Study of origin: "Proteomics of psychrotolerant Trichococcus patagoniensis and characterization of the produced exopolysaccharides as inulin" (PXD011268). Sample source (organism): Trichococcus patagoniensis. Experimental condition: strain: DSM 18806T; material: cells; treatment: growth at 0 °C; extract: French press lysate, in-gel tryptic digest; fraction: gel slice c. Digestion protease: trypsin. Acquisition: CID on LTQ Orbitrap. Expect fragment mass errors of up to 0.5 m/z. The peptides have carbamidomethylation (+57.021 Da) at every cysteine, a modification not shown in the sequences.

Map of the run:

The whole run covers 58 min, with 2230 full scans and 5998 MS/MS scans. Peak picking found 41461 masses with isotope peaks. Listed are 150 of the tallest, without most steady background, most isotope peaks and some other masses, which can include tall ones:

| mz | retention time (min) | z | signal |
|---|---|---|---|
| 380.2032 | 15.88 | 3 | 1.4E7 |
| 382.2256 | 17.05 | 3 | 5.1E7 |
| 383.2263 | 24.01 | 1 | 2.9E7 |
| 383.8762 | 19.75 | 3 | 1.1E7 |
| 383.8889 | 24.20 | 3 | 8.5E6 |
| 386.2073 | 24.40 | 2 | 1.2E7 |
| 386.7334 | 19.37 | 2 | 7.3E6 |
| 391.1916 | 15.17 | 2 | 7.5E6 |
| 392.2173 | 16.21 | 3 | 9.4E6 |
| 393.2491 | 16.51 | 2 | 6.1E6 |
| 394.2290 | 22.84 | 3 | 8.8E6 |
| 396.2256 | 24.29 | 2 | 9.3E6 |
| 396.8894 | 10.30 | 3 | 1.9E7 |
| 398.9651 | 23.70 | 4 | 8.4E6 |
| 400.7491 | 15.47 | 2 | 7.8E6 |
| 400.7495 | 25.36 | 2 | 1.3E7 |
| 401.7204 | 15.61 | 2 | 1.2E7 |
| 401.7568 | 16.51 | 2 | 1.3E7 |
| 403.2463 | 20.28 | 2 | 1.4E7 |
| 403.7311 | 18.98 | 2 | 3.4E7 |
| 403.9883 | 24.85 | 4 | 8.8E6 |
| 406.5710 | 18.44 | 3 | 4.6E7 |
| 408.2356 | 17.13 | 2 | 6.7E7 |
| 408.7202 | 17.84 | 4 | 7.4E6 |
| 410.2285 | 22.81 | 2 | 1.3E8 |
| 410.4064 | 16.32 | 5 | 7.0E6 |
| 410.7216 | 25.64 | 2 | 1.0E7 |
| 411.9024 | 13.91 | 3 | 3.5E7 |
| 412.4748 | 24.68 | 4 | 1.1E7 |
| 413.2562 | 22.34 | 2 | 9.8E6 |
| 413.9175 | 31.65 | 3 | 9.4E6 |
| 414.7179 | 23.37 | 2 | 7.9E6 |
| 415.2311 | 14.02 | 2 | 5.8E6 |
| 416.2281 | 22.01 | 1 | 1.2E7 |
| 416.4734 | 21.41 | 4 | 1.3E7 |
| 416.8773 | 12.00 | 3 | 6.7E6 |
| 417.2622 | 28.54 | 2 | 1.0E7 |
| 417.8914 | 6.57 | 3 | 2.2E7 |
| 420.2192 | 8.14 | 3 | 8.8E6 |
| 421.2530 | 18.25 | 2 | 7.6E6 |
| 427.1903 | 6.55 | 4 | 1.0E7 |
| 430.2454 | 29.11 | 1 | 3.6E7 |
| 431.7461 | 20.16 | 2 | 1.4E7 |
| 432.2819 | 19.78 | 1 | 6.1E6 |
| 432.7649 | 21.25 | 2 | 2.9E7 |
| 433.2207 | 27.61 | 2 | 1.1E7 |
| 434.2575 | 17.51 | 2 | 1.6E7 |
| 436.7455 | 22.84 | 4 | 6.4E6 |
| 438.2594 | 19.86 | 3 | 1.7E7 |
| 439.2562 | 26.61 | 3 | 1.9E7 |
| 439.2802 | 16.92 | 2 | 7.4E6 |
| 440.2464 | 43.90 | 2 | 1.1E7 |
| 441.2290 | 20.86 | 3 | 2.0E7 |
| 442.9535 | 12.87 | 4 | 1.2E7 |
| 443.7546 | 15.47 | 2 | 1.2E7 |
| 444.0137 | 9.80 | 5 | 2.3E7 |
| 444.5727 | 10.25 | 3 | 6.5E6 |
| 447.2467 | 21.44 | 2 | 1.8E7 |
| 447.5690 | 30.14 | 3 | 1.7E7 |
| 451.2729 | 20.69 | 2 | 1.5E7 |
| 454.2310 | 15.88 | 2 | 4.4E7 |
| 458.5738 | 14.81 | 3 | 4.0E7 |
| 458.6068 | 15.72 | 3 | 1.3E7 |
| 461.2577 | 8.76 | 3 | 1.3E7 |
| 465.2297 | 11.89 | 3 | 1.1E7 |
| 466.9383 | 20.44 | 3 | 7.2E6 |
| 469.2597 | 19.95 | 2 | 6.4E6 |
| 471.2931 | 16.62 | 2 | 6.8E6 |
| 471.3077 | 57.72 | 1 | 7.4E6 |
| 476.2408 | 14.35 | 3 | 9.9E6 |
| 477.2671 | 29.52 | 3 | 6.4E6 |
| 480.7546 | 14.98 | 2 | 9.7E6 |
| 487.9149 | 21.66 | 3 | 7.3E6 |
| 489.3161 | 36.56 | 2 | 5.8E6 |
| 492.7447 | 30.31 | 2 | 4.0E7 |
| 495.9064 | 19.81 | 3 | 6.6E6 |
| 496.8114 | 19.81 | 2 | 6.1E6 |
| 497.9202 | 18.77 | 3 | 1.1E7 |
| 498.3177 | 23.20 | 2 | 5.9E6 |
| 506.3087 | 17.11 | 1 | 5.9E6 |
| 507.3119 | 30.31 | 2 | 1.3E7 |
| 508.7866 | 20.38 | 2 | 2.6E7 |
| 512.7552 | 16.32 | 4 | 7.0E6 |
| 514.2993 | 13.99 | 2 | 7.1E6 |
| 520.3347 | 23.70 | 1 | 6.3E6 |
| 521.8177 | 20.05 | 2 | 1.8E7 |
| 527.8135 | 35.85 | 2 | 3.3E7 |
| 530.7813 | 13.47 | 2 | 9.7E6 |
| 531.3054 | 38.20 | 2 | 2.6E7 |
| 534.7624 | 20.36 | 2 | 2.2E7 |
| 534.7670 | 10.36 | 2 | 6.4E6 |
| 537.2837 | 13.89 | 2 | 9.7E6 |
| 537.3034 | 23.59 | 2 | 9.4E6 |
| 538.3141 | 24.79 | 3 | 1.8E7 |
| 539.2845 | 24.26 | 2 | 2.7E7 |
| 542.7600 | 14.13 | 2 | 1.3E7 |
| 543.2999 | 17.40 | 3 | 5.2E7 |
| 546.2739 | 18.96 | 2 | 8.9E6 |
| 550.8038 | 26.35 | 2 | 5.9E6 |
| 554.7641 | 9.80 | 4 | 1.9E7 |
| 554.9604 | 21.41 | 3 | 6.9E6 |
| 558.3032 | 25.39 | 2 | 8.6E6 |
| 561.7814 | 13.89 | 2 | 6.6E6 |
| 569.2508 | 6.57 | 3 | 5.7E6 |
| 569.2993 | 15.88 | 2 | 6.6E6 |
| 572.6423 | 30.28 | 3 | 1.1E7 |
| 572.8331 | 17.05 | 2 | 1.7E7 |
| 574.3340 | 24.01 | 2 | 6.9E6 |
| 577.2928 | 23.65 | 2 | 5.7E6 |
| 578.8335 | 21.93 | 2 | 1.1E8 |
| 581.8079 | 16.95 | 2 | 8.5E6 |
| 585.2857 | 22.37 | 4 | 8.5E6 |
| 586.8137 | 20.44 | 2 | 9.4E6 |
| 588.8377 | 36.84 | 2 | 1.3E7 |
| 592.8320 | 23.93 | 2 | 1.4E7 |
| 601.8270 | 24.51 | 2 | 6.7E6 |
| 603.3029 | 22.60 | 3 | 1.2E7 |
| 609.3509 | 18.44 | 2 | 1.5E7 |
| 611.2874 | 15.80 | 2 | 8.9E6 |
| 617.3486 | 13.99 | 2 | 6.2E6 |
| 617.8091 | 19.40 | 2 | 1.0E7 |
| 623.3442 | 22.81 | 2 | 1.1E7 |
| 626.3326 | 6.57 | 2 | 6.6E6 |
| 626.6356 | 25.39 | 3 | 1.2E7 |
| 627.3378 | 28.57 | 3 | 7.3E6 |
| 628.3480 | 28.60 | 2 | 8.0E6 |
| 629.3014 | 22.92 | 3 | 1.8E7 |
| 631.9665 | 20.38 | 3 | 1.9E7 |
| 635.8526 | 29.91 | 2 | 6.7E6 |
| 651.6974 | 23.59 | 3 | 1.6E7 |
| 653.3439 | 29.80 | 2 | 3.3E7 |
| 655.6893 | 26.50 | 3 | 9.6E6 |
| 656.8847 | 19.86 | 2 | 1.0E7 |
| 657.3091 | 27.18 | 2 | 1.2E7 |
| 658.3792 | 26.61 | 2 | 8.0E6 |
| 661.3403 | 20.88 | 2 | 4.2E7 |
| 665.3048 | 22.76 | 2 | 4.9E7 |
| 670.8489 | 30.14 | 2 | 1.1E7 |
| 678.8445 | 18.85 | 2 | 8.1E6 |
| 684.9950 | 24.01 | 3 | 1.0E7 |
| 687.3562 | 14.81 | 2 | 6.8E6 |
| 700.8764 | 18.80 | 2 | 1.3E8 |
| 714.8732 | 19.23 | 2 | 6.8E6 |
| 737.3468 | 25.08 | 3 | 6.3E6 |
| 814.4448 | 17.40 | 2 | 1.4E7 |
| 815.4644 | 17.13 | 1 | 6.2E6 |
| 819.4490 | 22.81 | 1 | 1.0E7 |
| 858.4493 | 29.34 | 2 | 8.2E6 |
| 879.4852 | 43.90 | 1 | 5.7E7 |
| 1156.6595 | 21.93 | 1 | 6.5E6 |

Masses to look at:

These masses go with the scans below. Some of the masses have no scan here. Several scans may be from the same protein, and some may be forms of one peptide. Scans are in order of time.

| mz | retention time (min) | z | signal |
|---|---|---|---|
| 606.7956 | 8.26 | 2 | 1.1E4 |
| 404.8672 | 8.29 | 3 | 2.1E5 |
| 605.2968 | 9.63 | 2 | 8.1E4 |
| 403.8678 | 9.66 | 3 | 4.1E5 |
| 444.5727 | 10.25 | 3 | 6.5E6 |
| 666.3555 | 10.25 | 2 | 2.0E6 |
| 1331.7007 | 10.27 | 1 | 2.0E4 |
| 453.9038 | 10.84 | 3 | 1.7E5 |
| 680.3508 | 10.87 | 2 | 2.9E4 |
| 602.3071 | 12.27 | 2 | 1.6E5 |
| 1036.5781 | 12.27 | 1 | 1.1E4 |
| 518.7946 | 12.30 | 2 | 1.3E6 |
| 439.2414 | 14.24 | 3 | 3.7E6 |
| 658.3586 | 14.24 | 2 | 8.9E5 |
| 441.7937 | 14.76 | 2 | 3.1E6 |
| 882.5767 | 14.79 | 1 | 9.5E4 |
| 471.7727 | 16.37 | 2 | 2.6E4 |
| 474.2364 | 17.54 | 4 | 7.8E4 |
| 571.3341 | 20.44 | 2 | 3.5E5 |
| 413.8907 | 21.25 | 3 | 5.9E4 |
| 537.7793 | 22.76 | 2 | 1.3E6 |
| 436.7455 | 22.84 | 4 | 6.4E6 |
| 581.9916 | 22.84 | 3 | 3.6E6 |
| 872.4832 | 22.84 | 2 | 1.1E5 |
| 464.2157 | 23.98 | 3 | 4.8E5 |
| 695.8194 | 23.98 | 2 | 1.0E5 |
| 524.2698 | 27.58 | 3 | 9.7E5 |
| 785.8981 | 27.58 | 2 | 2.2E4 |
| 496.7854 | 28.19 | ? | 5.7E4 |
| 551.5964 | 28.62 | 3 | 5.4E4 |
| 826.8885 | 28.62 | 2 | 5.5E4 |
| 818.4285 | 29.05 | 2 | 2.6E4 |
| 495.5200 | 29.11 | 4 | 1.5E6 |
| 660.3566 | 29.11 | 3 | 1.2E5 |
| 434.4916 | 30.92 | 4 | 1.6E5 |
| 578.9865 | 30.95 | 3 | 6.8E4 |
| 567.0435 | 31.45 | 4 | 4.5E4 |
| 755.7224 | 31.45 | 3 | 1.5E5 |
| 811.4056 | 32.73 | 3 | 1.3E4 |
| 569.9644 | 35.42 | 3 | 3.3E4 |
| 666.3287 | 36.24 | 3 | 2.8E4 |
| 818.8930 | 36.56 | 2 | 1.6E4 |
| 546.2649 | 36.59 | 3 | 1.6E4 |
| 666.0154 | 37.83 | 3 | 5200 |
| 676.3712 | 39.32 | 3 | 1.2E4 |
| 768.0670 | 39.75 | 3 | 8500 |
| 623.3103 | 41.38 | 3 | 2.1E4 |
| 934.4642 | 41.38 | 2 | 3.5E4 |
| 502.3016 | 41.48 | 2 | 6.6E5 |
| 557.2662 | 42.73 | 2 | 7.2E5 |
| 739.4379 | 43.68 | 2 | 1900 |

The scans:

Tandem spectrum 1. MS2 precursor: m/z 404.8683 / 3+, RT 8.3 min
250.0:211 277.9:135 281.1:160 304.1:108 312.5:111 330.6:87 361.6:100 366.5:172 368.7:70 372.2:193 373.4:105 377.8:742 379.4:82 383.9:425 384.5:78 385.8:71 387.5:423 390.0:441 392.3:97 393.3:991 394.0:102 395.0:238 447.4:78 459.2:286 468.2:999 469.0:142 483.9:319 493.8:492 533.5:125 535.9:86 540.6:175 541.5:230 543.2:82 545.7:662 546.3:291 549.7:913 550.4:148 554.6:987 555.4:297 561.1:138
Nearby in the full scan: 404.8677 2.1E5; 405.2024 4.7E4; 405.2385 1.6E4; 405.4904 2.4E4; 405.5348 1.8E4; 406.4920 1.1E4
Annotated peaks: 447.4 is y3 +YHK, 281.1 is y4²⁺ +N, 330.6 is y5²⁺ +V, 395.0 is y6²⁺ +K, 468.2 is y7²⁺ +M[+15.9949], 549.7 is y8²⁺ +Y, 383.9 is b6²⁺, 385.8 is y6-H2O²⁺
Best candidate: NYM[+15.9949]KVNYHK
Probability correct: 0.99
Next best: -
Protein: Helix-turn-helix protein (C8U37_104135, A0A2T5INV2)

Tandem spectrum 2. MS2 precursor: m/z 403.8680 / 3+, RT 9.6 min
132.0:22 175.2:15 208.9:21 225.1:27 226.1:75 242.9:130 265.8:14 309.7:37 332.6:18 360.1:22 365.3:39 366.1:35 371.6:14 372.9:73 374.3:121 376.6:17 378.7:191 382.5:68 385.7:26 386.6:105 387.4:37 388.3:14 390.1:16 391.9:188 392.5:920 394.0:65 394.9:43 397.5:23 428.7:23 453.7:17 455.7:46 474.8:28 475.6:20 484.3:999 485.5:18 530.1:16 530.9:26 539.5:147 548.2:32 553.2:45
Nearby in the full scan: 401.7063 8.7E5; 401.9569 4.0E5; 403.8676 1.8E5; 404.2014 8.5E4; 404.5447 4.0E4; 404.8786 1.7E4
Annotated peaks: 309.7 is y5²⁺, 374.3 is y6²⁺ +E, 455.7 is y7²⁺ +Y, 484.3 is y8²⁺ +G, 548.2 is y9²⁺ +Q, 242.9 is b2 +NQ, 539.5 is y9-H2O²⁺, 225.1 is b2-H2O, 226.1 is b2-NH3
Best candidate: NQGYEEVSKR
Probability correct: 0.99
Next best: -
Protein: Helix-turn-helix protein (C8U37_104135, A0A2T5INV2)

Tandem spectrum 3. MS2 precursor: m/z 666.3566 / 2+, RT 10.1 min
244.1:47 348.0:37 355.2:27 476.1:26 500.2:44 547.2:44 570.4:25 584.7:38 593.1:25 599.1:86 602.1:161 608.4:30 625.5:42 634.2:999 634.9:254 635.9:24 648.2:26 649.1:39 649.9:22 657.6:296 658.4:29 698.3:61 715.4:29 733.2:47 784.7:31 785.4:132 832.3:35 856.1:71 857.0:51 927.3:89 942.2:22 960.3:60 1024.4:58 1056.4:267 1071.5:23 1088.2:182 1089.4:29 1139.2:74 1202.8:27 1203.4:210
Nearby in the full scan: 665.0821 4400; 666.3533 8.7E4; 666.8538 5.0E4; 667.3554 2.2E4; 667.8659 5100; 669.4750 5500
Annotated peaks: 244.1 is y2 +PK, 500.2 is y4 +QQ, 599.1 is y5 +V, 698.3 is y6 +V, 785.4 is y7 +S, 927.3 is y9 +AA, 1056.4 is y10 +E, 1203.4 is y11 +M[+15.9949], 602.1 is y11²⁺, 476.1 is b4, 547.2 is b5 +A, 634.2 is b6 +S, 733.2 is b7 +V, 832.3 is b8 +V, 960.3 is b9 +Q, 1088.2 is b10 +Q, 1071.5 is b10-NH3
Best candidate: KM[+15.9949]EAASVVQQPK
Probability correct: 0.99
Next best: -
Protein: PTS system mannose-specific EIIAB component (C8U37_10881, A0A2T5IL11)

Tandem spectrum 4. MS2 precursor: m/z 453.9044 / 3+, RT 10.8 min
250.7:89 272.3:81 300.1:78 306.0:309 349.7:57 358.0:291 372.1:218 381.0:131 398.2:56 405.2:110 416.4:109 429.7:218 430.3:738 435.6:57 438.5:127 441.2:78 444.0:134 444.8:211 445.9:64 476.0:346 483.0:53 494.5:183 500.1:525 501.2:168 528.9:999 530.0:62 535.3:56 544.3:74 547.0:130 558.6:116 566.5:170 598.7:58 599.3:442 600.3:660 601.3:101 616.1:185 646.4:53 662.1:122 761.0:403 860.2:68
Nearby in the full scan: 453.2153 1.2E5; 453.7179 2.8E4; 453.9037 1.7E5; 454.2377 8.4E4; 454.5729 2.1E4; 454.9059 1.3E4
Against scan 3, this peptide measures about 27.99 Da heavier. Recurring here: scan 3's b4, b5, y4 and y5. Shifted by that mass, divided by the ion's charge: that scan's b6 to 662.1, b7 to 761.0, b8 to 860.2, y11²⁺ to 616.1.
Annotated peaks: 372.1 is y3 +QPK, 500.1 is y4 +Q, 250.7 is y4²⁺, 599.3 is y5 +V, 300.1 is y5²⁺, 349.7 is y6²⁺ +V, 616.1 is y11²⁺, 405.2 is b3 +KM[+15.9949]E, 476.0 is b4 +A, 547.0 is b5 +A, 662.1 is b6 +S[+27.9949], 761.0 is b7 +V, 381.0 is b7²⁺, 860.2 is b8 +V, 430.3 is b8²⁺, 494.5 is b9²⁺ +Q, 558.6 is b10²⁺ +Q, 483.0 is y4-NH3, 398.2 is y7-H2O²⁺, 501.2 is y4 M+1
Best candidate: KM[+15.9949]EAAS[+27.9949]VVQQPK
Probability correct: 0.90
Next best: -
Protein: PTS system mannose-specific EIIAB component (C8U37_10881, A0A2T5IL11)

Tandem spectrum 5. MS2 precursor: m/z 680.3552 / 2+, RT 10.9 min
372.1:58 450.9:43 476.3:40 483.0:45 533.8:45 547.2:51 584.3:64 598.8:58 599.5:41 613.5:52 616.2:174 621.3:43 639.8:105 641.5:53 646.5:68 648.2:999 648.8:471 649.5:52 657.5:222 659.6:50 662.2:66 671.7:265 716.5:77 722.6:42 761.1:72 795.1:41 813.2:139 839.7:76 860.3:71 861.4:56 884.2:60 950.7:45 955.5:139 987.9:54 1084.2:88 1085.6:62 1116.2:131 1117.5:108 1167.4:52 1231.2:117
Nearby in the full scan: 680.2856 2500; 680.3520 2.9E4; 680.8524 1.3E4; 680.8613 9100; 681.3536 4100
Same neutral mass as scan 4, at another charge and at about the same time. Recurring here: that scan's b5, b6, b7, b8 and y11²⁺.
Annotated peaks: 813.2 is y7, 884.2 is y8 +A, 955.5 is y9 +A, 1084.2 is y10 +E, 1231.2 is y11 +M[+15.9949], 616.2 is y11²⁺, 547.2 is b5, 662.2 is b6 +S[+27.9949], 761.1 is b7 +V, 860.3 is b8 +V, 1116.2 is b10 +QQ, 483.0 is y4-NH3, 795.1 is y7-H2O
Best candidate: KM[+15.9949]EAAS[+27.9949]VVQQPK
Probability correct: 0.90
Next best: -
Protein: PTS system mannose-specific EIIAB component (C8U37_10881, A0A2T5IL11)

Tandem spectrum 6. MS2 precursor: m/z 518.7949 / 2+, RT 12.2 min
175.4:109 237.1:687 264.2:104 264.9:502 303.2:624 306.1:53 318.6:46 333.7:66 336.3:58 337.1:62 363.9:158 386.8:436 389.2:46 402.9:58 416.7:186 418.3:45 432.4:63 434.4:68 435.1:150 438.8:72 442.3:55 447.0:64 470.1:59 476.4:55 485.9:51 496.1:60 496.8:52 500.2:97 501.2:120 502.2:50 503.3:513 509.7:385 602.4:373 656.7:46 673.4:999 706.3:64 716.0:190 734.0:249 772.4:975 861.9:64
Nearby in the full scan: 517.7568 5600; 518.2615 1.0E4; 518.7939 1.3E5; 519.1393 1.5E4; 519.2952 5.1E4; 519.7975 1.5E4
Annotated peaks: 303.2 is y2 +KR, 432.4 is y3 +E, 503.3 is y4 +A, 602.4 is y5 +V, 673.4 is y6 +A, 337.1 is y6²⁺, 772.4 is y7 +V, 386.8 is y7²⁺, 264.9 is b2 +TY, 363.9 is b3 +V, 435.1 is b4 +A, 237.1 is a2, 336.3 is a3, 706.3 is a7, 509.7 is prec-H2O²⁺
Best candidate: TYVAVAEKR
Probability correct: 0.99
Next best: -
Protein: Fructose-bisphosphate aldolase class II/tagatose 1,6-diphosphate aldolase GatY/KbaY (C8U37_11144, A0A2T5IJH8)

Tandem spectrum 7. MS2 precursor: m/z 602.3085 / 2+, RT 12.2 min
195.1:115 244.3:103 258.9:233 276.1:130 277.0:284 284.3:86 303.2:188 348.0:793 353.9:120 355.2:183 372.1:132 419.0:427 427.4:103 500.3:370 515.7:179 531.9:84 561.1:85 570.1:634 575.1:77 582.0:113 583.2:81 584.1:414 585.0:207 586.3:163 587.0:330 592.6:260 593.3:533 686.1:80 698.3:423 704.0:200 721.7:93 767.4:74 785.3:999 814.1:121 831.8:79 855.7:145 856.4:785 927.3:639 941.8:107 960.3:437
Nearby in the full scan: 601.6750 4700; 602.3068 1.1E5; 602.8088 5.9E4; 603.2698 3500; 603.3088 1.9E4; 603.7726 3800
Compared with scan 3, this peptide measures about 128.10 Da lighter. Recurring here: that scan's y2, y4, y6, y7 and y9. Moved by the same mass: that scan's b4 to 348.0 (b3 here), b5 to 419.0 (b4 here), b8 to 704.0 (b7 here), b10 to 960.3 (b9 here).
Annotated peaks: 244.3 is y2 +PK, 372.1 is y3 +Q, 500.3 is y4 +Q, 698.3 is y6 +VV, 785.3 is y7 +S, 856.4 is y8 +A, 927.3 is y9 +A, 277.0 is b2 +M[+15.9949]E, 348.0 is b3 +A, 419.0 is b4 +A, 704.0 is b7 +SVV, 960.3 is b9 +QQ, 767.4 is y7-H2O, 258.9 is b2-H2O, 686.1 is b7-H2O, 814.1 is b8-H2O, 593.3 is prec-H2O²⁺
Best candidate: M[+15.9949]EAASVVQQPK
Probability correct: 0.99
Next best: -
Protein: PTS system mannose-specific EIIAB component (C8U37_10881, A0A2T5IL11)

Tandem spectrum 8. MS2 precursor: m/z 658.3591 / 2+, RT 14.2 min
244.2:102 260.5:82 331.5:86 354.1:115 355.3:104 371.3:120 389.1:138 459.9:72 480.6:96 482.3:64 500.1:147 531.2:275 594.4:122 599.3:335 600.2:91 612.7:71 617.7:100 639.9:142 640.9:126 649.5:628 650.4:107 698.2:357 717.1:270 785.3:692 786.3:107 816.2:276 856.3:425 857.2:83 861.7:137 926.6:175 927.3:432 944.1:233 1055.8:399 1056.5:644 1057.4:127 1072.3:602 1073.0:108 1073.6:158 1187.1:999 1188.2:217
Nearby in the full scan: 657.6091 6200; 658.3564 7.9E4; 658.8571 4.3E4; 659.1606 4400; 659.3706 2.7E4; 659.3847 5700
Relative to scan 3, the neutral mass is about 15.99 Da lighter. Recurring here: scan 3's y2, y4, y5, y6, y7, y9 and y10. Moved by the same mass: that scan's b4 to 459.9, b5 to 531.2, b7 to 717.1, b8 to 816.2, b9 to 944.1.
Annotated peaks: 244.2 is y2 +PK, 500.1 is y4 +QQ, 599.3 is y5 +V, 698.2 is y6 +V, 785.3 is y7 +S, 856.3 is y8 +A, 927.3 is y9 +A, 1056.5 is y10 +E, 1187.1 is y11 +M, 594.4 is y11²⁺, 389.1 is b3 +KME, 459.9 is b4 +A, 531.2 is b5 +A, 717.1 is b7 +SV, 816.2 is b8 +V, 944.1 is b9 +Q, 1072.3 is b10 +Q, 354.1 is y3-H2O, 482.3 is y4-H2O, 649.5 is prec-H2O²⁺, 786.3 is y7 M+1, 857.2 is y8 M+1, 1057.4 is y10 M+1, 1188.2 is y11 M+1
Best candidate: KMEAASVVQQPK
Probability correct: 0.99
Next best: -
Protein: PTS system mannose-specific EIIAB component (C8U37_10881, A0A2T5IL11)

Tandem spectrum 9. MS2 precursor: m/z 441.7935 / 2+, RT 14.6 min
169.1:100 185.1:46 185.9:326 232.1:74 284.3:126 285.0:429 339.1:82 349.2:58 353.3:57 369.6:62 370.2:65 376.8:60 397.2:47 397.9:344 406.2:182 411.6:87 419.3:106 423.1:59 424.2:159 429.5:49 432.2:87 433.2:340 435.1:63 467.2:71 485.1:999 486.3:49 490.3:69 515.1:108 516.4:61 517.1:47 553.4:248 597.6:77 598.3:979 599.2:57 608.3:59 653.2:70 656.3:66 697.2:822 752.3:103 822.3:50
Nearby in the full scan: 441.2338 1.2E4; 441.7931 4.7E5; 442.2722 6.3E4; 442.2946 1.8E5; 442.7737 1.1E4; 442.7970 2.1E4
Annotated peaks: 485.1 is y4, 598.3 is y5 +I, 697.2 is y6 +V, 349.2 is y6²⁺, 406.2 is y7²⁺ +N, 185.9 is b2 +AN, 285.0 is b3 +V, 608.3 is b6 +IPI, 486.3 is y4 M+1, 599.2 is y5 M+1
Best candidate: ANVIPIKK
Probability correct: 0.99
Next best: -
Protein: PTS system mannose-specific EIIAB component (C8U37_10881, A0A2T5IL11)

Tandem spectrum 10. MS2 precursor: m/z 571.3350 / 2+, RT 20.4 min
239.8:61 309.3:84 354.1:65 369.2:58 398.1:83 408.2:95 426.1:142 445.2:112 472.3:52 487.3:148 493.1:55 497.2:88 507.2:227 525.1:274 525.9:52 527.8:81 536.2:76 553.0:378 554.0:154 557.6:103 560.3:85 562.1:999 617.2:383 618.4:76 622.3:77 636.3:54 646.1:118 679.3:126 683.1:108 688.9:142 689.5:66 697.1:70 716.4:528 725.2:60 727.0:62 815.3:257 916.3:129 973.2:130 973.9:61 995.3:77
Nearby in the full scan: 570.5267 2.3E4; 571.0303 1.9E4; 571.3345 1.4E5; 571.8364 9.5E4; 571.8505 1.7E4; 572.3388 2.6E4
Annotated peaks: 445.2 is y4, 560.3 is y5 +D, 617.2 is y6 +G, 309.3 is y6²⁺, 716.4 is y7 +V, 815.3 is y8 +V, 916.3 is y9 +T, 487.3 is y10²⁺ +G, 426.1 is b5, 525.1 is b6 +V, 697.1 is b8 +GD, 995.3 is b11 +GKI, 507.2 is b6-H2O, 679.3 is b8-H2O, 398.1 is a5, 497.2 is a6, 408.2 is y8²⁺ or b5-H2O, 562.1 is prec-H2O²⁺, 618.4 is y6 M+1
Best candidate: PAGTVVGDGKIK
Probability correct: 0.99
Next best: -
Protein: PTS system mannose-specific EIIAB component (C8U37_10881, A0A2T5IL11)

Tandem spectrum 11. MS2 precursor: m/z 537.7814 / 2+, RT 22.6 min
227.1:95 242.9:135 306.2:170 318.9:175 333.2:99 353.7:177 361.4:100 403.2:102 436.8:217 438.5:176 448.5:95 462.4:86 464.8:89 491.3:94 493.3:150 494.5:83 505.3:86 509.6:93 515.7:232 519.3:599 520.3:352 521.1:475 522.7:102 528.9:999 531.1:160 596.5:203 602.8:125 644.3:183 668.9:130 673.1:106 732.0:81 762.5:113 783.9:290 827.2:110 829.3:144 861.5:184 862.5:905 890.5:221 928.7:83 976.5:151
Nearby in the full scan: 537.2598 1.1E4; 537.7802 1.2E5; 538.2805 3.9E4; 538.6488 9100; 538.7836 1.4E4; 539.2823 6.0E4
Annotated peaks: 644.3 is y6, 862.5 is y8 +SM, 829.3 is b8, 403.2 is a4, 528.9 is prec-H2O²⁺
Best candidate: VLSMGPEDVK
Probability correct: 0.95
Next best: -
Protein: PTS system mannose-specific EIIAB component (C8U37_10881, A0A2T5IL11)

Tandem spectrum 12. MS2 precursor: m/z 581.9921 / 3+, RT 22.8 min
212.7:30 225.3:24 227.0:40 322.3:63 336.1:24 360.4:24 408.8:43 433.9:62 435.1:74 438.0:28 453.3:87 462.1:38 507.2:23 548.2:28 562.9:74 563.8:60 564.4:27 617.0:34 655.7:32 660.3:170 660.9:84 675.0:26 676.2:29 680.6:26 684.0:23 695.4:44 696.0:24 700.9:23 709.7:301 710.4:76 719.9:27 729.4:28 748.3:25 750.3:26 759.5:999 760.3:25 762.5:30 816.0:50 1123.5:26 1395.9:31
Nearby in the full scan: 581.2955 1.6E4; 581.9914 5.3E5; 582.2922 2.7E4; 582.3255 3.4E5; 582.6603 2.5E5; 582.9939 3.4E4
Annotated peaks: 408.8 is y6²⁺, 709.7 is y12²⁺, 759.5 is y13²⁺ +V, 816.0 is y14²⁺ +I, 227.0 is b2 +II, 700.9 is y12-H2O²⁺, 750.3 is y13-H2O²⁺, 655.7 is b12-H2O²⁺, 660.3 is y5 or y11²⁺
Best candidate: IIVVSDDVSRDELRK
Probability correct: 0.85
Next best: -
Protein: PTS system mannose-specific EIIAB component (C8U37_10881, A0A2T5IL11)

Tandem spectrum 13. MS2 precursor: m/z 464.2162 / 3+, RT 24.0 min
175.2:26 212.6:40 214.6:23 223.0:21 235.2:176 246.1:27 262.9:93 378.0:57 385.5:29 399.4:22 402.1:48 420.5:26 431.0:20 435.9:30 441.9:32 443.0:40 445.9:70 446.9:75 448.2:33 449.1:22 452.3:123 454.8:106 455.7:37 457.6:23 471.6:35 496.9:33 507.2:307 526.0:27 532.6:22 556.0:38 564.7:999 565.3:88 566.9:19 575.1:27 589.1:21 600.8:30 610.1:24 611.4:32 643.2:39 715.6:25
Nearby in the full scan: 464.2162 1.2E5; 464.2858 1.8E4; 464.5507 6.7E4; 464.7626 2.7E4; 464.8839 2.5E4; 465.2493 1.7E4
Annotated peaks: 565.3 is y4, 471.6 is y7²⁺ +TLY, 507.2 is y8²⁺ +A, 564.7 is y9²⁺ +D, 262.9 is b2 +DF, 378.0 is b3 +D, 431.0 is b4-H2O, 235.2 is a2
Best candidate: DFDATLYM[+15.9949]DRK
Probability correct: 0.90
Next best: -
Protein: 3-oxoacyl-[acyl-carrier-protein] synthase 2 (C8U37_10974, A0A2T5IKG9)

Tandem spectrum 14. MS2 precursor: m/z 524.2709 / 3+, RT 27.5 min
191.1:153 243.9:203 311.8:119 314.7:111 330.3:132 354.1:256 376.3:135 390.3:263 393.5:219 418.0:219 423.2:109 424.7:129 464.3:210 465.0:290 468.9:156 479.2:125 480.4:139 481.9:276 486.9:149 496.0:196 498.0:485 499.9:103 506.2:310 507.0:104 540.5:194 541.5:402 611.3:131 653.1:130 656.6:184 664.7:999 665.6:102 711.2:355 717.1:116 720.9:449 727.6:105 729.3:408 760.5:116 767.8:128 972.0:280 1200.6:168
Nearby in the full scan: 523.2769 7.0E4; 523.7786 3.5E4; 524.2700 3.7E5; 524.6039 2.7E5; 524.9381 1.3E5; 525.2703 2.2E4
Annotated peaks: 390.3 is y4, 243.9 is y7³⁺ +MAH, 664.7 is y13²⁺, 354.1 is b3-H2O, 486.9 is y10²⁺ or y14³⁺, 729.3 is y7 or y14²⁺
Best candidate: IEELNVGSMAHSVGK
Probability correct: 0.90
Next best: -
Protein: PTS system mannose-specific EIIAB component (C8U37_10881, A0A2T5IL11)

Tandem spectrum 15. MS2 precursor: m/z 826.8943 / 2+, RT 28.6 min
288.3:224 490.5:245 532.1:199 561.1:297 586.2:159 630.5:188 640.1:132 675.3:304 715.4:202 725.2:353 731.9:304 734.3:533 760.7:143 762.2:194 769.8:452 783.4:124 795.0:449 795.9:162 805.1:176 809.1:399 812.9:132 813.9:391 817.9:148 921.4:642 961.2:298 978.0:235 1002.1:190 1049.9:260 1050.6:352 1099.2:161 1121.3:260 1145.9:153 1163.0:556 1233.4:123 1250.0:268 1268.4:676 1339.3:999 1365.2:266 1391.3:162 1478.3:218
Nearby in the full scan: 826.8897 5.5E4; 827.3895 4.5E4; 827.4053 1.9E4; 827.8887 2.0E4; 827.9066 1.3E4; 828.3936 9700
Annotated peaks: 561.1 is y5, 675.3 is y6 +N, 921.4 is y8 +VF, 1050.6 is y9 +E, 1121.3 is y10 +A, 1268.4 is y11 +M[+15.9949], 1339.3 is y12 +A, 734.3 is y13²⁺ +Q, 769.8 is y14²⁺ +A, 532.1 is b5, 731.9 is b7 +AE, 978.0 is b9 +VF, 1365.2 is b13, 1478.3 is b14 +L, 805.1 is y7-NH3, 760.7 is y14-H2O²⁺, 586.2 is b6-NH3, 961.2 is b9-NH3, 1233.4 is b12-NH3, 817.9 is prec-H2O²⁺
Best candidate: NAQAM[+15.9949]AEVFNASDLR
Probability correct: 0.99
Next best: -
Protein: Serine hydroxymethyltransferase (glyA, A0A2T5IN50)

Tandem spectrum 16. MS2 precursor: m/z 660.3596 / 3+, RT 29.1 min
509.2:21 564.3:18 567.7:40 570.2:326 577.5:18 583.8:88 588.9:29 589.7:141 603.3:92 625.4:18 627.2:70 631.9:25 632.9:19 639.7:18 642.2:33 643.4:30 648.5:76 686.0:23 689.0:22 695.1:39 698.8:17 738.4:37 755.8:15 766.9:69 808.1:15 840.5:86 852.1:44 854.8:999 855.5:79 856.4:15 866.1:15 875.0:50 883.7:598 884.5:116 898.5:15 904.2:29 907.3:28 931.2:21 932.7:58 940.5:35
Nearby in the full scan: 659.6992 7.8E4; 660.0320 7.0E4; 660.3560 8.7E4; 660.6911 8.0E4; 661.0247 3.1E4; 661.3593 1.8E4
Annotated peaks: 738.4 is y13²⁺, 766.9 is y14²⁺ +G, 840.5 is y15²⁺ +M[+15.9949], 883.7 is y16²⁺ +S, 589.7 is y16³⁺, 940.5 is y17²⁺ +L, 583.8 is y16-H2O³⁺
Best candidate: VLSM[+15.9949]GPEDVKAFEALKTK
Probability correct: 0.99
Next best: -
Protein: PTS system mannose-specific EIIAB component (C8U37_10881, A0A2T5IL11)

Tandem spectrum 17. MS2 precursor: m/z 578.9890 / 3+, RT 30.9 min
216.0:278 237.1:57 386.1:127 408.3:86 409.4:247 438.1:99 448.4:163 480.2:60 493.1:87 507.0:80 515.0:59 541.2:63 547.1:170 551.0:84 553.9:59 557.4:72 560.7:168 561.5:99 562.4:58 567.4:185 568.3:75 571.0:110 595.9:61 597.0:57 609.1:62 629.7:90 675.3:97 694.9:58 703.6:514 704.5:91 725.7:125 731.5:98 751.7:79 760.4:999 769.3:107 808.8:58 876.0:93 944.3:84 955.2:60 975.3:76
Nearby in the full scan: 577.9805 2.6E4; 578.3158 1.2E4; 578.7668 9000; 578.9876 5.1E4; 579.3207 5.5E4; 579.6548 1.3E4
Annotated peaks: 409.4 is y7²⁺, 438.1 is y8²⁺ +G, 675.3 is y12²⁺, 703.6 is y13²⁺ +G, 216.0 is b2 +TN, 386.1 is b4 +IG, 694.9 is y13-H2O²⁺, 760.4 is b7 or y14²⁺
Best candidate: TNIGNIFTGIKDGKEK
Probability correct: 0.99
Next best: -
Protein: Carboxynorspermidine dehydrogenase (C8U37_12522, A0A2T5IAU4)

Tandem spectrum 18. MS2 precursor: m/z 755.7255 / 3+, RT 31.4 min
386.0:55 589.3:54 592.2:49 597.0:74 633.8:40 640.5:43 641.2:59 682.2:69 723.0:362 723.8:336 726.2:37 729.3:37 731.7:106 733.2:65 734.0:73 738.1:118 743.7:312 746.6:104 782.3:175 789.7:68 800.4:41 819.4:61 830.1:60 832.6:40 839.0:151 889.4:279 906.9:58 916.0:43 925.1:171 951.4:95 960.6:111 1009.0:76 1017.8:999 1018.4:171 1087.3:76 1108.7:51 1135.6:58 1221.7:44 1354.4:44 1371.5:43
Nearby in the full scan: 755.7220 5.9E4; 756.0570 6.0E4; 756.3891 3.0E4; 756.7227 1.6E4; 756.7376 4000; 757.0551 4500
Annotated peaks: 819.4 is y8, 731.7 is y14²⁺, 782.3 is y15²⁺ +T, 839.0 is y16²⁺ +I, 889.4 is y17²⁺ +T, 925.1 is y18²⁺ +A, 960.6 is y19²⁺ +A, 1017.8 is y20²⁺ +D, 589.3 is b6, 723.0 is y14-H2O²⁺, 830.1 is y16-H2O²⁺, 916.0 is y18-H2O²⁺, 951.4 is y19-H2O²⁺
Best candidate: TEDAATITSEDALKTAALSTQK
Probability correct: 0.90
Next best: -
Protein: Amino acid ABC transporter substrate-binding protein (PAAT family) (C8U37_11459, A0A2T5IHJ0)

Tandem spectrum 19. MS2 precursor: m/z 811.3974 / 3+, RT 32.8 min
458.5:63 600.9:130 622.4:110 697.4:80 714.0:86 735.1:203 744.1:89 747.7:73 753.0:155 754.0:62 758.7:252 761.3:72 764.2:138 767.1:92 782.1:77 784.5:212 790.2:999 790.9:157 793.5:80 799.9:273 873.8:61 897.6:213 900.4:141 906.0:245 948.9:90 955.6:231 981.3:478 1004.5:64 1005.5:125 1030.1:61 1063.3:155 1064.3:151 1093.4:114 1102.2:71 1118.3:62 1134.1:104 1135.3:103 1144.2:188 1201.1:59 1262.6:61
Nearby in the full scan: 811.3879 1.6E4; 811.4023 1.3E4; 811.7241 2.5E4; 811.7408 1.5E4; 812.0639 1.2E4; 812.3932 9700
Annotated peaks: 622.4 is y5, 900.4 is y7 +YD, 1063.3 is y8 +Y, 600.9 is y9²⁺ +H, 764.2 is y12²⁺ +VLN, 981.3 is y16²⁺, 1102.2 is y18²⁺ +NK, 735.1 is y18³⁺, 1005.5 is b10, 1118.3 is b11 +L, 767.1 is b14²⁺ +NHY, 906.0 is b16²⁺ +YD, 955.6 is b17²⁺ +V, 758.7 is y19³⁺ or b14-NH3²⁺
Best candidate: SAANKGM[+15.9949]TEVLNHYYDVFQTK
Probability correct: 0.99
Next best: -
Protein: Fructose-bisphosphate aldolase class II/tagatose 1,6-diphosphate aldolase GatY/KbaY (C8U37_11144, A0A2T5IJH8)

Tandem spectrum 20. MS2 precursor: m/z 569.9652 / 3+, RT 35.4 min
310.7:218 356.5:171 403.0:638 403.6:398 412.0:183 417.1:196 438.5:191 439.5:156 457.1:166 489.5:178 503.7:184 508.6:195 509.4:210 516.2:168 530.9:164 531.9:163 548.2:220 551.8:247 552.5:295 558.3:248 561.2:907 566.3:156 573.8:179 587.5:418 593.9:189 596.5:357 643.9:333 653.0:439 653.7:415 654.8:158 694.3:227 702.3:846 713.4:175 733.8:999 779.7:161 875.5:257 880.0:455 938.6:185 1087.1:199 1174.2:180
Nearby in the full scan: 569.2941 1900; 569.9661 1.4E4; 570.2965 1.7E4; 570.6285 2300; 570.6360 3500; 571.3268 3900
Annotated peaks: 403.0 is y3 +VER, 516.2 is y4 +L, 587.5 is y5 +A, 702.3 is y6 +D, 417.1 is y7²⁺ +M, 733.8 is y12²⁺, 875.5 is b7, 438.5 is b7²⁺, 503.7 is b8²⁺ +M, 561.2 is b9²⁺ +D, 596.5 is b10²⁺ +A, 653.7 is b11²⁺ +L, 552.5 is b9-H2O²⁺
Best candidate: LQNKLDYMDALVER
Probability correct: 0.99
Next best: -
Protein: Glycosyl transferase family 2 (C8U37_102138, A0A2T5IQD1)

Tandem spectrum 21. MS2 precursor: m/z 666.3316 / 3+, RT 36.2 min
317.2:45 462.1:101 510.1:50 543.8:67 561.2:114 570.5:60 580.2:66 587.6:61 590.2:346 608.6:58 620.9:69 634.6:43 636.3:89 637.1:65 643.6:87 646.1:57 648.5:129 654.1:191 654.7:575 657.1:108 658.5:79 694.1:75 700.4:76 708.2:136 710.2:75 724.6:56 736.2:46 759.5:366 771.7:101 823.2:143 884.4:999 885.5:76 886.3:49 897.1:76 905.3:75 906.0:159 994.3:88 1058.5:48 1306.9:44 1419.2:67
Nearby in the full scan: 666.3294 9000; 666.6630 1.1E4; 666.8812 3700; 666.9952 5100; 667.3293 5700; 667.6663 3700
Annotated peaks: 462.1 is y4, 561.2 is y5 +V, 708.2 is y6 +F, 823.2 is y7 +D, 643.6 is y11²⁺, 700.4 is y12²⁺ +L, 736.2 is y13²⁺ +A, 884.4 is y16²⁺ +PAE, 590.2 is y16³⁺, 587.6 is b11²⁺, 510.1 is b5-NH3, 694.1 is b7-NH3, 994.3 is b10-NH3, 636.3 is b12-H2O²⁺, 759.5 is b14-H2O²⁺
Best candidate: QTPAEALKDGYDFVPMSK
Probability correct: 0.99
Next best: -
Protein: Carbon starvation protein CstA (C8U37_12813, A0A2T5I9I1)

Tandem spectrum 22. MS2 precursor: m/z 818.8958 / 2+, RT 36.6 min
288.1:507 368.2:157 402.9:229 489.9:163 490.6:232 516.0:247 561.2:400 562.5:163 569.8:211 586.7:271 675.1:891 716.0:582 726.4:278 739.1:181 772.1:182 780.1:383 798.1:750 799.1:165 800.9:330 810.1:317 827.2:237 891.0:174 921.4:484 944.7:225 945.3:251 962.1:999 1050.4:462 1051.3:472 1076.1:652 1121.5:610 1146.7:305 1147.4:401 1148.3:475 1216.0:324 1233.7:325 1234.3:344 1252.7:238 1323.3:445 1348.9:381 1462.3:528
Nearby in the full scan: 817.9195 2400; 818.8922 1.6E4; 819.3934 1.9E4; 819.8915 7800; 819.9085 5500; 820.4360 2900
Relative to scan 15, the neutral mass is about 16.00 Da lighter. Shared peaks include scan 15's y5, y6, y8, y9 and y10. Moved by the same mass: that scan's b5 to 516.0, b7 to 716.0, b9 to 962.1, b14 to 1462.3, y12 to 1323.3.
Annotated peaks: 288.1 is y2 +LR, 402.9 is y3 +D, 489.9 is y4 +S, 561.2 is y5 +A, 675.1 is y6 +N, 921.4 is y8 +VF, 1050.4 is y9 +E, 1121.5 is y10 +A, 1323.3 is y12 +AM, 726.4 is y13²⁺ +Q, 516.0 is b5, 716.0 is b7 +AE, 962.1 is b9 +VF, 1076.1 is b10 +N, 1147.4 is b11 +A, 1234.3 is b12 +S, 1462.3 is b14 +DL, 569.8 is b6-NH3, 945.3 is b9-NH3, 810.1 is prec-H2O²⁺
Best candidate: NAQAMAEVFNASDLR
Probability correct: 0.99
Next best: -
Protein: Serine hydroxymethyltransferase (glyA, A0A2T5IN50)

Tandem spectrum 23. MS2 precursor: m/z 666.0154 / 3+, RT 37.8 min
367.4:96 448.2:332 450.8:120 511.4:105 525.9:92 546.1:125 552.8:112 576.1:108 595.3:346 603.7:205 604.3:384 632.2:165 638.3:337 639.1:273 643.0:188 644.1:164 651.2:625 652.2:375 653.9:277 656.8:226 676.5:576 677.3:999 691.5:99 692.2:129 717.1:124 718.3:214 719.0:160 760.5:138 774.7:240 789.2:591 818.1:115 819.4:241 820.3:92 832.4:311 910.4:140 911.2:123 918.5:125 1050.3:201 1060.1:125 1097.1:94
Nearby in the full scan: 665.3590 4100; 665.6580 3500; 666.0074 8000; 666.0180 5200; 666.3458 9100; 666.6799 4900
Annotated peaks: 448.2 is y4, 676.5 is y6 +DL, 789.2 is y7 +I, 1050.3 is y9 +NF, 525.9 is y9²⁺, 576.1 is y10²⁺ +T, 717.1 is y13²⁺ +IPA, 677.3 is b6, 604.3 is b11²⁺, 718.3 is b13²⁺ +ID, 774.7 is b14²⁺ +L, 832.4 is b15²⁺ +D, 595.3 is b11-H2O²⁺
Best candidate: KNSYAIPATNFIDLDSAR
Probability correct: 0.99
Next best: -
Protein: Fructose-bisphosphate aldolase class II/tagatose 1,6-diphosphate aldolase GatY/KbaY (C8U37_11144, A0A2T5IJH8)

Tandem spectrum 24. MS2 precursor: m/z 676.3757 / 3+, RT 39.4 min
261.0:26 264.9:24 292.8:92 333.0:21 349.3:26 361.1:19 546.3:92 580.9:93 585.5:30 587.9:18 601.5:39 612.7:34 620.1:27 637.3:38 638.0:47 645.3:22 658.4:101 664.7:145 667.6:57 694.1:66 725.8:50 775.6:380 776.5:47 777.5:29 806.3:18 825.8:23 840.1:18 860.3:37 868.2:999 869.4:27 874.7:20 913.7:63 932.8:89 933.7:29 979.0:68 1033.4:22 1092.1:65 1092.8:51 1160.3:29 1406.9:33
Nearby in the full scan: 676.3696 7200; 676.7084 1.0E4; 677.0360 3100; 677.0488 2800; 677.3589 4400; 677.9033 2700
Annotated peaks: 349.3 is y6²⁺, 580.9 is y11²⁺, 637.3 is y12²⁺ +L, 694.1 is y13²⁺ +L, 775.6 is y14²⁺ +Y, 868.2 is y16²⁺ +GQ, 932.8 is y17²⁺ +E, 292.8 is b2 +YE
Best candidate: YEGQYLLGTSFARPIIAK
Probability correct: 0.90
Next best: -
Protein: Argininosuccinate synthase (argG, A0A2T5IMJ8)

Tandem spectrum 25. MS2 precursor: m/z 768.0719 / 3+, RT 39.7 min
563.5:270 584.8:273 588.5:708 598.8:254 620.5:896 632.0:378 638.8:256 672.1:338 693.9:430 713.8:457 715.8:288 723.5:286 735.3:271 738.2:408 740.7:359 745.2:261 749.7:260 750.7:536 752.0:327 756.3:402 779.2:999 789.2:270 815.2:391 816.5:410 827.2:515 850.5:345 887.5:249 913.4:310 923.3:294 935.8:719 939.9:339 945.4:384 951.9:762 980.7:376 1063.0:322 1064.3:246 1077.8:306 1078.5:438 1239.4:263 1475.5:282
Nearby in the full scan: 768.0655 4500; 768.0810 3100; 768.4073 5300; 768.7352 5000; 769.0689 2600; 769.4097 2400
Annotated peaks: 745.2 is y8, 738.2 is y15²⁺, 1239.4 is b11, 620.5 is b11²⁺, 815.2 is b15²⁺, 850.5 is b16²⁺ +A, 935.8 is b18²⁺ +GN, 1078.5 is b21²⁺ +TAI
Best candidate: RVPPMFVPMAIGNM[+15.9949]AAGNTAIK
Probability correct: 0.65
Next best: RVPPMFVPM[+15.9949]AIGNMAAGNTAIK (0.20)
The site of the modification is ambiguous.
Protein: 3-oxoacyl-[acyl-carrier-protein] synthase 2 (C8U37_10974, A0A2T5IKG9)

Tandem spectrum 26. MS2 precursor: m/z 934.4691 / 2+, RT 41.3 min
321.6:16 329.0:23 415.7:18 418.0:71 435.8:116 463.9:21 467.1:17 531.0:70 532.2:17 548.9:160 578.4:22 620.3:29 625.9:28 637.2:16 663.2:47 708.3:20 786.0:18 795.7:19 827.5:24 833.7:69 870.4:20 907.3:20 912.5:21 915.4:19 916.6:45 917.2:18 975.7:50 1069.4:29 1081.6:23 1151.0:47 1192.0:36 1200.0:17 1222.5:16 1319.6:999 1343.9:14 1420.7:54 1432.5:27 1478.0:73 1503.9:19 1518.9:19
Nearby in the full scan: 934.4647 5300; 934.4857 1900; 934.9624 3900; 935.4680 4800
Annotated peaks: 1319.6 is y12, 1432.5 is y13 +I, 833.7 is y15²⁺ +YA, 435.8 is b4, 548.9 is b5 +I, 1420.7 is b13, 418.0 is b4-H2O, 531.0 is b5-H2O
Best candidate: NSYAIPATNFIDLDSAR
Probability correct: 0.90
Next best: -
Protein: Fructose-bisphosphate aldolase class II/tagatose 1,6-diphosphate aldolase GatY/KbaY (C8U37_11144, A0A2T5IJH8)

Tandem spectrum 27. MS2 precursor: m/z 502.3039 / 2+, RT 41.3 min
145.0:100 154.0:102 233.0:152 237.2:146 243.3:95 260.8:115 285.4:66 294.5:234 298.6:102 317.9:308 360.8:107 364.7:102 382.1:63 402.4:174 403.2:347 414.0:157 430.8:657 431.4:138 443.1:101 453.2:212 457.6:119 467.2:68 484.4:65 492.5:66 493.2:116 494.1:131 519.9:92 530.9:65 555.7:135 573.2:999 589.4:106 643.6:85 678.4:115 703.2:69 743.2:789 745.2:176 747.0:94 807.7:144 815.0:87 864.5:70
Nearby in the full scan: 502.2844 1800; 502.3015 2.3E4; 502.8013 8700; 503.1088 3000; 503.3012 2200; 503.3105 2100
Annotated peaks: 573.2 is y5, 743.2 is y7 +GL, 260.8 is b2 +LF, 317.9 is b3 +G, 430.8 is b4 +L, 233.0 is a2, 493.2 is prec-H2O²⁺
Best candidate: LFGLPTSIR
Probability correct: 0.85
Next best: -
Protein: Argininosuccinate synthase (argG, A0A2T5IMJ8)

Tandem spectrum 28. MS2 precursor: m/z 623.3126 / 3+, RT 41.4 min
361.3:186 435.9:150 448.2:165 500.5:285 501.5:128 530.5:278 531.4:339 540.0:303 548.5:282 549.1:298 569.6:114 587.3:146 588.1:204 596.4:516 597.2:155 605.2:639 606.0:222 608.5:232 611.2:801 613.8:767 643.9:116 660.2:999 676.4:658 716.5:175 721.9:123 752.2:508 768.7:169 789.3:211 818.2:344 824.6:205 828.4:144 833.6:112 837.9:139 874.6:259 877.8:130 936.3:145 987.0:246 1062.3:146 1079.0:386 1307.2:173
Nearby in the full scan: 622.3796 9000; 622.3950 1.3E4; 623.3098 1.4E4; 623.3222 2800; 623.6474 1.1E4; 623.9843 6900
Same neutral mass as scan 26, at another charge and at about the same time. Shared peaks include scan 26's b4, b5 and y15²⁺.
Annotated peaks: 448.2 is y4, 676.4 is y6 +DL, 789.3 is y7 +I, 936.3 is y8 +F, 660.2 is y12²⁺, 716.5 is y13²⁺ +I, 752.2 is y14²⁺ +A, 833.6 is y15²⁺ +Y, 877.8 is y16²⁺ +S, 435.9 is b4, 549.1 is b5 +I, 818.2 is b8 +PAT, 540.0 is b10²⁺ +NF, 596.4 is b11²⁺ +I, 768.7 is b14²⁺ +DLD, 531.4 is b10-H2O²⁺
Best candidate: NSYAIPATNFIDLDSAR
Probability correct: 0.99
Next best: -
Protein: Fructose-bisphosphate aldolase class II/tagatose 1,6-diphosphate aldolase GatY/KbaY (C8U37_11144, A0A2T5IJH8)

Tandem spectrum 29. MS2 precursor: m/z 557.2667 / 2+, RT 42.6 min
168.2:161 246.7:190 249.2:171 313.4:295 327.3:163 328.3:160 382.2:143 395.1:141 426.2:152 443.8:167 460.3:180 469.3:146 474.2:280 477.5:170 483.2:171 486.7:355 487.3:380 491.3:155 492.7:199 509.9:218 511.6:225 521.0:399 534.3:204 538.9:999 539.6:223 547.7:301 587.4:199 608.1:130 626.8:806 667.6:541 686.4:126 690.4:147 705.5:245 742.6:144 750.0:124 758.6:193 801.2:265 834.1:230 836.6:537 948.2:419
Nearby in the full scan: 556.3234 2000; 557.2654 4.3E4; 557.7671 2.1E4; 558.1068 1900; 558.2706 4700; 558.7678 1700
Annotated peaks: 487.3 is b6, 801.2 is b9 +TNV, 948.2 is b10 +F
Best candidate: ASGDGVTNVFF
Probability correct: 0.30
Next best: -
Protein: LysM domain-containing protein (C8U37_1259, A0A2T5IAV2), if the peptide is right

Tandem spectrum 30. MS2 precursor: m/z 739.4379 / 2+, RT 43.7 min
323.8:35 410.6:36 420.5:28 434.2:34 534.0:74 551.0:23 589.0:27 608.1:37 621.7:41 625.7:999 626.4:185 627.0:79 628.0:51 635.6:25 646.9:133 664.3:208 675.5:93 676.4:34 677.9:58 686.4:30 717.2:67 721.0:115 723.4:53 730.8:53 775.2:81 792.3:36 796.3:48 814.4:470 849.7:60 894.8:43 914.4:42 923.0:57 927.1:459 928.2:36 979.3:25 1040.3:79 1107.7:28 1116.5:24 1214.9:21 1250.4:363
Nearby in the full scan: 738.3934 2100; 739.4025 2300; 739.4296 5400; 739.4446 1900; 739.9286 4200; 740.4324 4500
Annotated peaks: 717.2 is y6, 814.4 is y7 +P, 927.1 is y8 +L, 1040.3 is y9 +I, 1250.4 is y11 +PL, 625.7 is y11²⁺, 551.0 is b5, 664.3 is b6 +L, 979.3 is b9 +PFA, 796.3 is y7-H2O, 534.0 is b5-NH3, 928.2 is y8 M+1
Best candidate: NLPLILPFAQSHK
Probability correct: 0.99
Next best: -
Protein: Fructose-bisphosphate aldolase class II/tagatose 1,6-diphosphate aldolase GatY/KbaY (C8U37_11144, A0A2T5IJH8)

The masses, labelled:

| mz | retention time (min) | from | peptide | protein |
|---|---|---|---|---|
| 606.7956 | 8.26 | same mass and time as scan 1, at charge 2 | NYM[+15.9949]KVNYHK | Helix-turn-helix protein (A0A2T5INV2) |
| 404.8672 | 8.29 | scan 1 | NYM[+15.9949]KVNYHK | Helix-turn-helix protein (A0A2T5INV2) |
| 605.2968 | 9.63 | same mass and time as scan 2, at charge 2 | NQGYEEVSKR | Helix-turn-helix protein (A0A2T5INV2) |
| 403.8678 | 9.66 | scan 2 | NQGYEEVSKR | Helix-turn-helix protein (A0A2T5INV2) |
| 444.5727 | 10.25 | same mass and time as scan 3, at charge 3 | KM[+15.9949]EAASVVQQPK | PTS system mannose-specific EIIAB component (A0A2T5IL11) |
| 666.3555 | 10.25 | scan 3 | KM[+15.9949]EAASVVQQPK | PTS system mannose-specific EIIAB component (A0A2T5IL11) |
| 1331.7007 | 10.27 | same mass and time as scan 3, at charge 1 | KM[+15.9949]EAASVVQQPK | PTS system mannose-specific EIIAB component (A0A2T5IL11) |
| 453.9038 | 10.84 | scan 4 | KM[+15.9949]EAAS[+27.9949]VVQQPK | PTS system mannose-specific EIIAB component (A0A2T5IL11) |
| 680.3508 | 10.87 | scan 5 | KM[+15.9949]EAAS[+27.9949]VVQQPK | PTS system mannose-specific EIIAB component (A0A2T5IL11) |
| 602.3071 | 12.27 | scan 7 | M[+15.9949]EAASVVQQPK | PTS system mannose-specific EIIAB component (A0A2T5IL11) |
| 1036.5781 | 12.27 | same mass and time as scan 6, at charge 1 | TYVAVAEKR | Fructose-bisphosphate aldolase class II/tagatose 1,6-diphosphate aldolase GatY/KbaY (A0A2T5IJH8) |
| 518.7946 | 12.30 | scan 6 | TYVAVAEKR | Fructose-bisphosphate aldolase class II/tagatose 1,6-diphosphate aldolase GatY/KbaY (A0A2T5IJH8) |
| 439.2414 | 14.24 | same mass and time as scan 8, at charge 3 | KMEAASVVQQPK | PTS system mannose-specific EIIAB component (A0A2T5IL11) |
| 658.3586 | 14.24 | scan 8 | KMEAASVVQQPK | PTS system mannose-specific EIIAB component (A0A2T5IL11) |
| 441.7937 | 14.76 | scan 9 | ANVIPIKK | PTS system mannose-specific EIIAB component (A0A2T5IL11) |
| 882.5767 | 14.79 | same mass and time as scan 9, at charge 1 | ANVIPIKK | PTS system mannose-specific EIIAB component (A0A2T5IL11) |
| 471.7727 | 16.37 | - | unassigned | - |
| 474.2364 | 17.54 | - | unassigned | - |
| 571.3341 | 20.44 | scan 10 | PAGTVVGDGKIK | PTS system mannose-specific EIIAB component (A0A2T5IL11) |
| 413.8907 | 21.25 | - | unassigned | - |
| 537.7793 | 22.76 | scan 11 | VLSMGPEDVK | PTS system mannose-specific EIIAB component (A0A2T5IL11) |
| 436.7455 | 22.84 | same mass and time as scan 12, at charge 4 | IIVVSDDVSRDELRK | PTS system mannose-specific EIIAB component (A0A2T5IL11) |
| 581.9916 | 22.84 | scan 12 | IIVVSDDVSRDELRK | PTS system mannose-specific EIIAB component (A0A2T5IL11) |
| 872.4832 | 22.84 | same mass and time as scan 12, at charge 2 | IIVVSDDVSRDELRK | PTS system mannose-specific EIIAB component (A0A2T5IL11) |
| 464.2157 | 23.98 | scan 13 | DFDATLYM[+15.9949]DRK | 3-oxoacyl-[acyl-carrier-protein] synthase 2 (A0A2T5IKG9) |
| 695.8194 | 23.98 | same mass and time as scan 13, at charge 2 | DFDATLYM[+15.9949]DRK | 3-oxoacyl-[acyl-carrier-protein] synthase 2 (A0A2T5IKG9) |
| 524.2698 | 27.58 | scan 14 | IEELNVGSMAHSVGK | PTS system mannose-specific EIIAB component (A0A2T5IL11) |
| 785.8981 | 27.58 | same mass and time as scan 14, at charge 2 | IEELNVGSMAHSVGK | PTS system mannose-specific EIIAB component (A0A2T5IL11) |
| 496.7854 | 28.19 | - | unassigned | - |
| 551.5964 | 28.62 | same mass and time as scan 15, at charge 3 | NAQAM[+15.9949]AEVFNASDLR | glyA |
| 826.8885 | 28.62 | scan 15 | NAQAM[+15.9949]AEVFNASDLR | glyA |
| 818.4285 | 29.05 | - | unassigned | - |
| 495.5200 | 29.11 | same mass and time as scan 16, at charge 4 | VLSM[+15.9949]GPEDVKAFEALKTK | PTS system mannose-specific EIIAB component (A0A2T5IL11) |
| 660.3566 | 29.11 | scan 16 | VLSM[+15.9949]GPEDVKAFEALKTK | PTS system mannose-specific EIIAB component (A0A2T5IL11) |
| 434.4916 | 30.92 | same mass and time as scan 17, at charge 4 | TNIGNIFTGIKDGKEK | Carboxynorspermidine dehydrogenase (A0A2T5IAU4) |
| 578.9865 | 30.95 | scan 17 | TNIGNIFTGIKDGKEK | Carboxynorspermidine dehydrogenase (A0A2T5IAU4) |
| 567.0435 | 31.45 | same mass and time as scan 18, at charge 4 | TEDAATITSEDALKTAALSTQK | Amino acid ABC transporter substrate-binding protein (PAAT family) (A0A2T5IHJ0) |
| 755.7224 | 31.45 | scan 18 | TEDAATITSEDALKTAALSTQK | Amino acid ABC transporter substrate-binding protein (PAAT family) (A0A2T5IHJ0) |
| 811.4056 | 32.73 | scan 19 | SAANKGM[+15.9949]TEVLNHYYDVFQTK | Fructose-bisphosphate aldolase class II/tagatose 1,6-diphosphate aldolase GatY/KbaY (A0A2T5IJH8) |
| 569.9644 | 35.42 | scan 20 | LQNKLDYMDALVER | Glycosyl transferase family 2 (A0A2T5IQD1) |
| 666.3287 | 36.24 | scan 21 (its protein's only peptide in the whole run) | QTPAEALKDGYDFVPMSK | Carbon starvation protein CstA (A0A2T5I9I1) (rests on one peptide) |
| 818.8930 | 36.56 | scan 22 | NAQAMAEVFNASDLR | glyA |
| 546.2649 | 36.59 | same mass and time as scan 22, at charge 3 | NAQAMAEVFNASDLR | glyA |
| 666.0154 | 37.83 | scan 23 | KNSYAIPATNFIDLDSAR | Fructose-bisphosphate aldolase class II/tagatose 1,6-diphosphate aldolase GatY/KbaY (A0A2T5IJH8) |
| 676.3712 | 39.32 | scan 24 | YEGQYLLGTSFARPIIAK | argG |
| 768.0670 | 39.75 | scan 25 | RVPPMFVPMAIGNM[+15.9949]AAGNTAIK (site uncertain) | 3-oxoacyl-[acyl-carrier-protein] synthase 2 (A0A2T5IKG9) |
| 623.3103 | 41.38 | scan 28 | NSYAIPATNFIDLDSAR | Fructose-bisphosphate aldolase class II/tagatose 1,6-diphosphate aldolase GatY/KbaY (A0A2T5IJH8) |
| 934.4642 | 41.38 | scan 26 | NSYAIPATNFIDLDSAR | Fructose-bisphosphate aldolase class II/tagatose 1,6-diphosphate aldolase GatY/KbaY (A0A2T5IJH8) |
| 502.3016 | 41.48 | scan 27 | LFGLPTSIR | argG |
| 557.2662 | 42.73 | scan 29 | ASGDGVTNVFF (only a guess) | LysM domain-containing protein (A0A2T5IAV2), if the peptide is right |
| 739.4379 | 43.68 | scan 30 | NLPLILPFAQSHK | Fructose-bisphosphate aldolase class II/tagatose 1,6-diphosphate aldolase GatY/KbaY (A0A2T5IJH8) |

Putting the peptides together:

- Scans 1 and 2: 2 peptides of Helix-turn-helix protein (C8U37_104135, A0A2T5INV2). These scans cover residues 130-139 and 173-181 of its 270 residues.
- Scans 3, 4, 5, 7, 8, 9, 10, 11, 12, 14 and 16: 8 peptides of PTS system mannose-specific EIIAB component (C8U37_10881, A0A2T5IL11). These scans cover residues 137-148, 152-163, 191-205, 218-225, 260-274 and 280-297 of its 328 residues.
- Scans 6, 19, 23, 26, 28 and 30: 5 peptides of Fructose-bisphosphate aldolase class II/tagatose 1,6-diphosphate aldolase GatY/KbaY (C8U37_11144, A0A2T5IJH8). These scans cover residues 14-53 and 255-275 of its 277 residues.
- Scans 13 and 25: 2 peptides of 3-oxoacyl-[acyl-carrier-protein] synthase 2 (C8U37_10974, A0A2T5IKG9). These scans cover residues 54-64 and 127-148 of its 411 residues.
- Scans 24 and 27: 2 peptides of Argininosuccinate synthase (argG, A0A2T5IMJ8). These scans cover residues 88-105 and 391-399 of its 419 residues.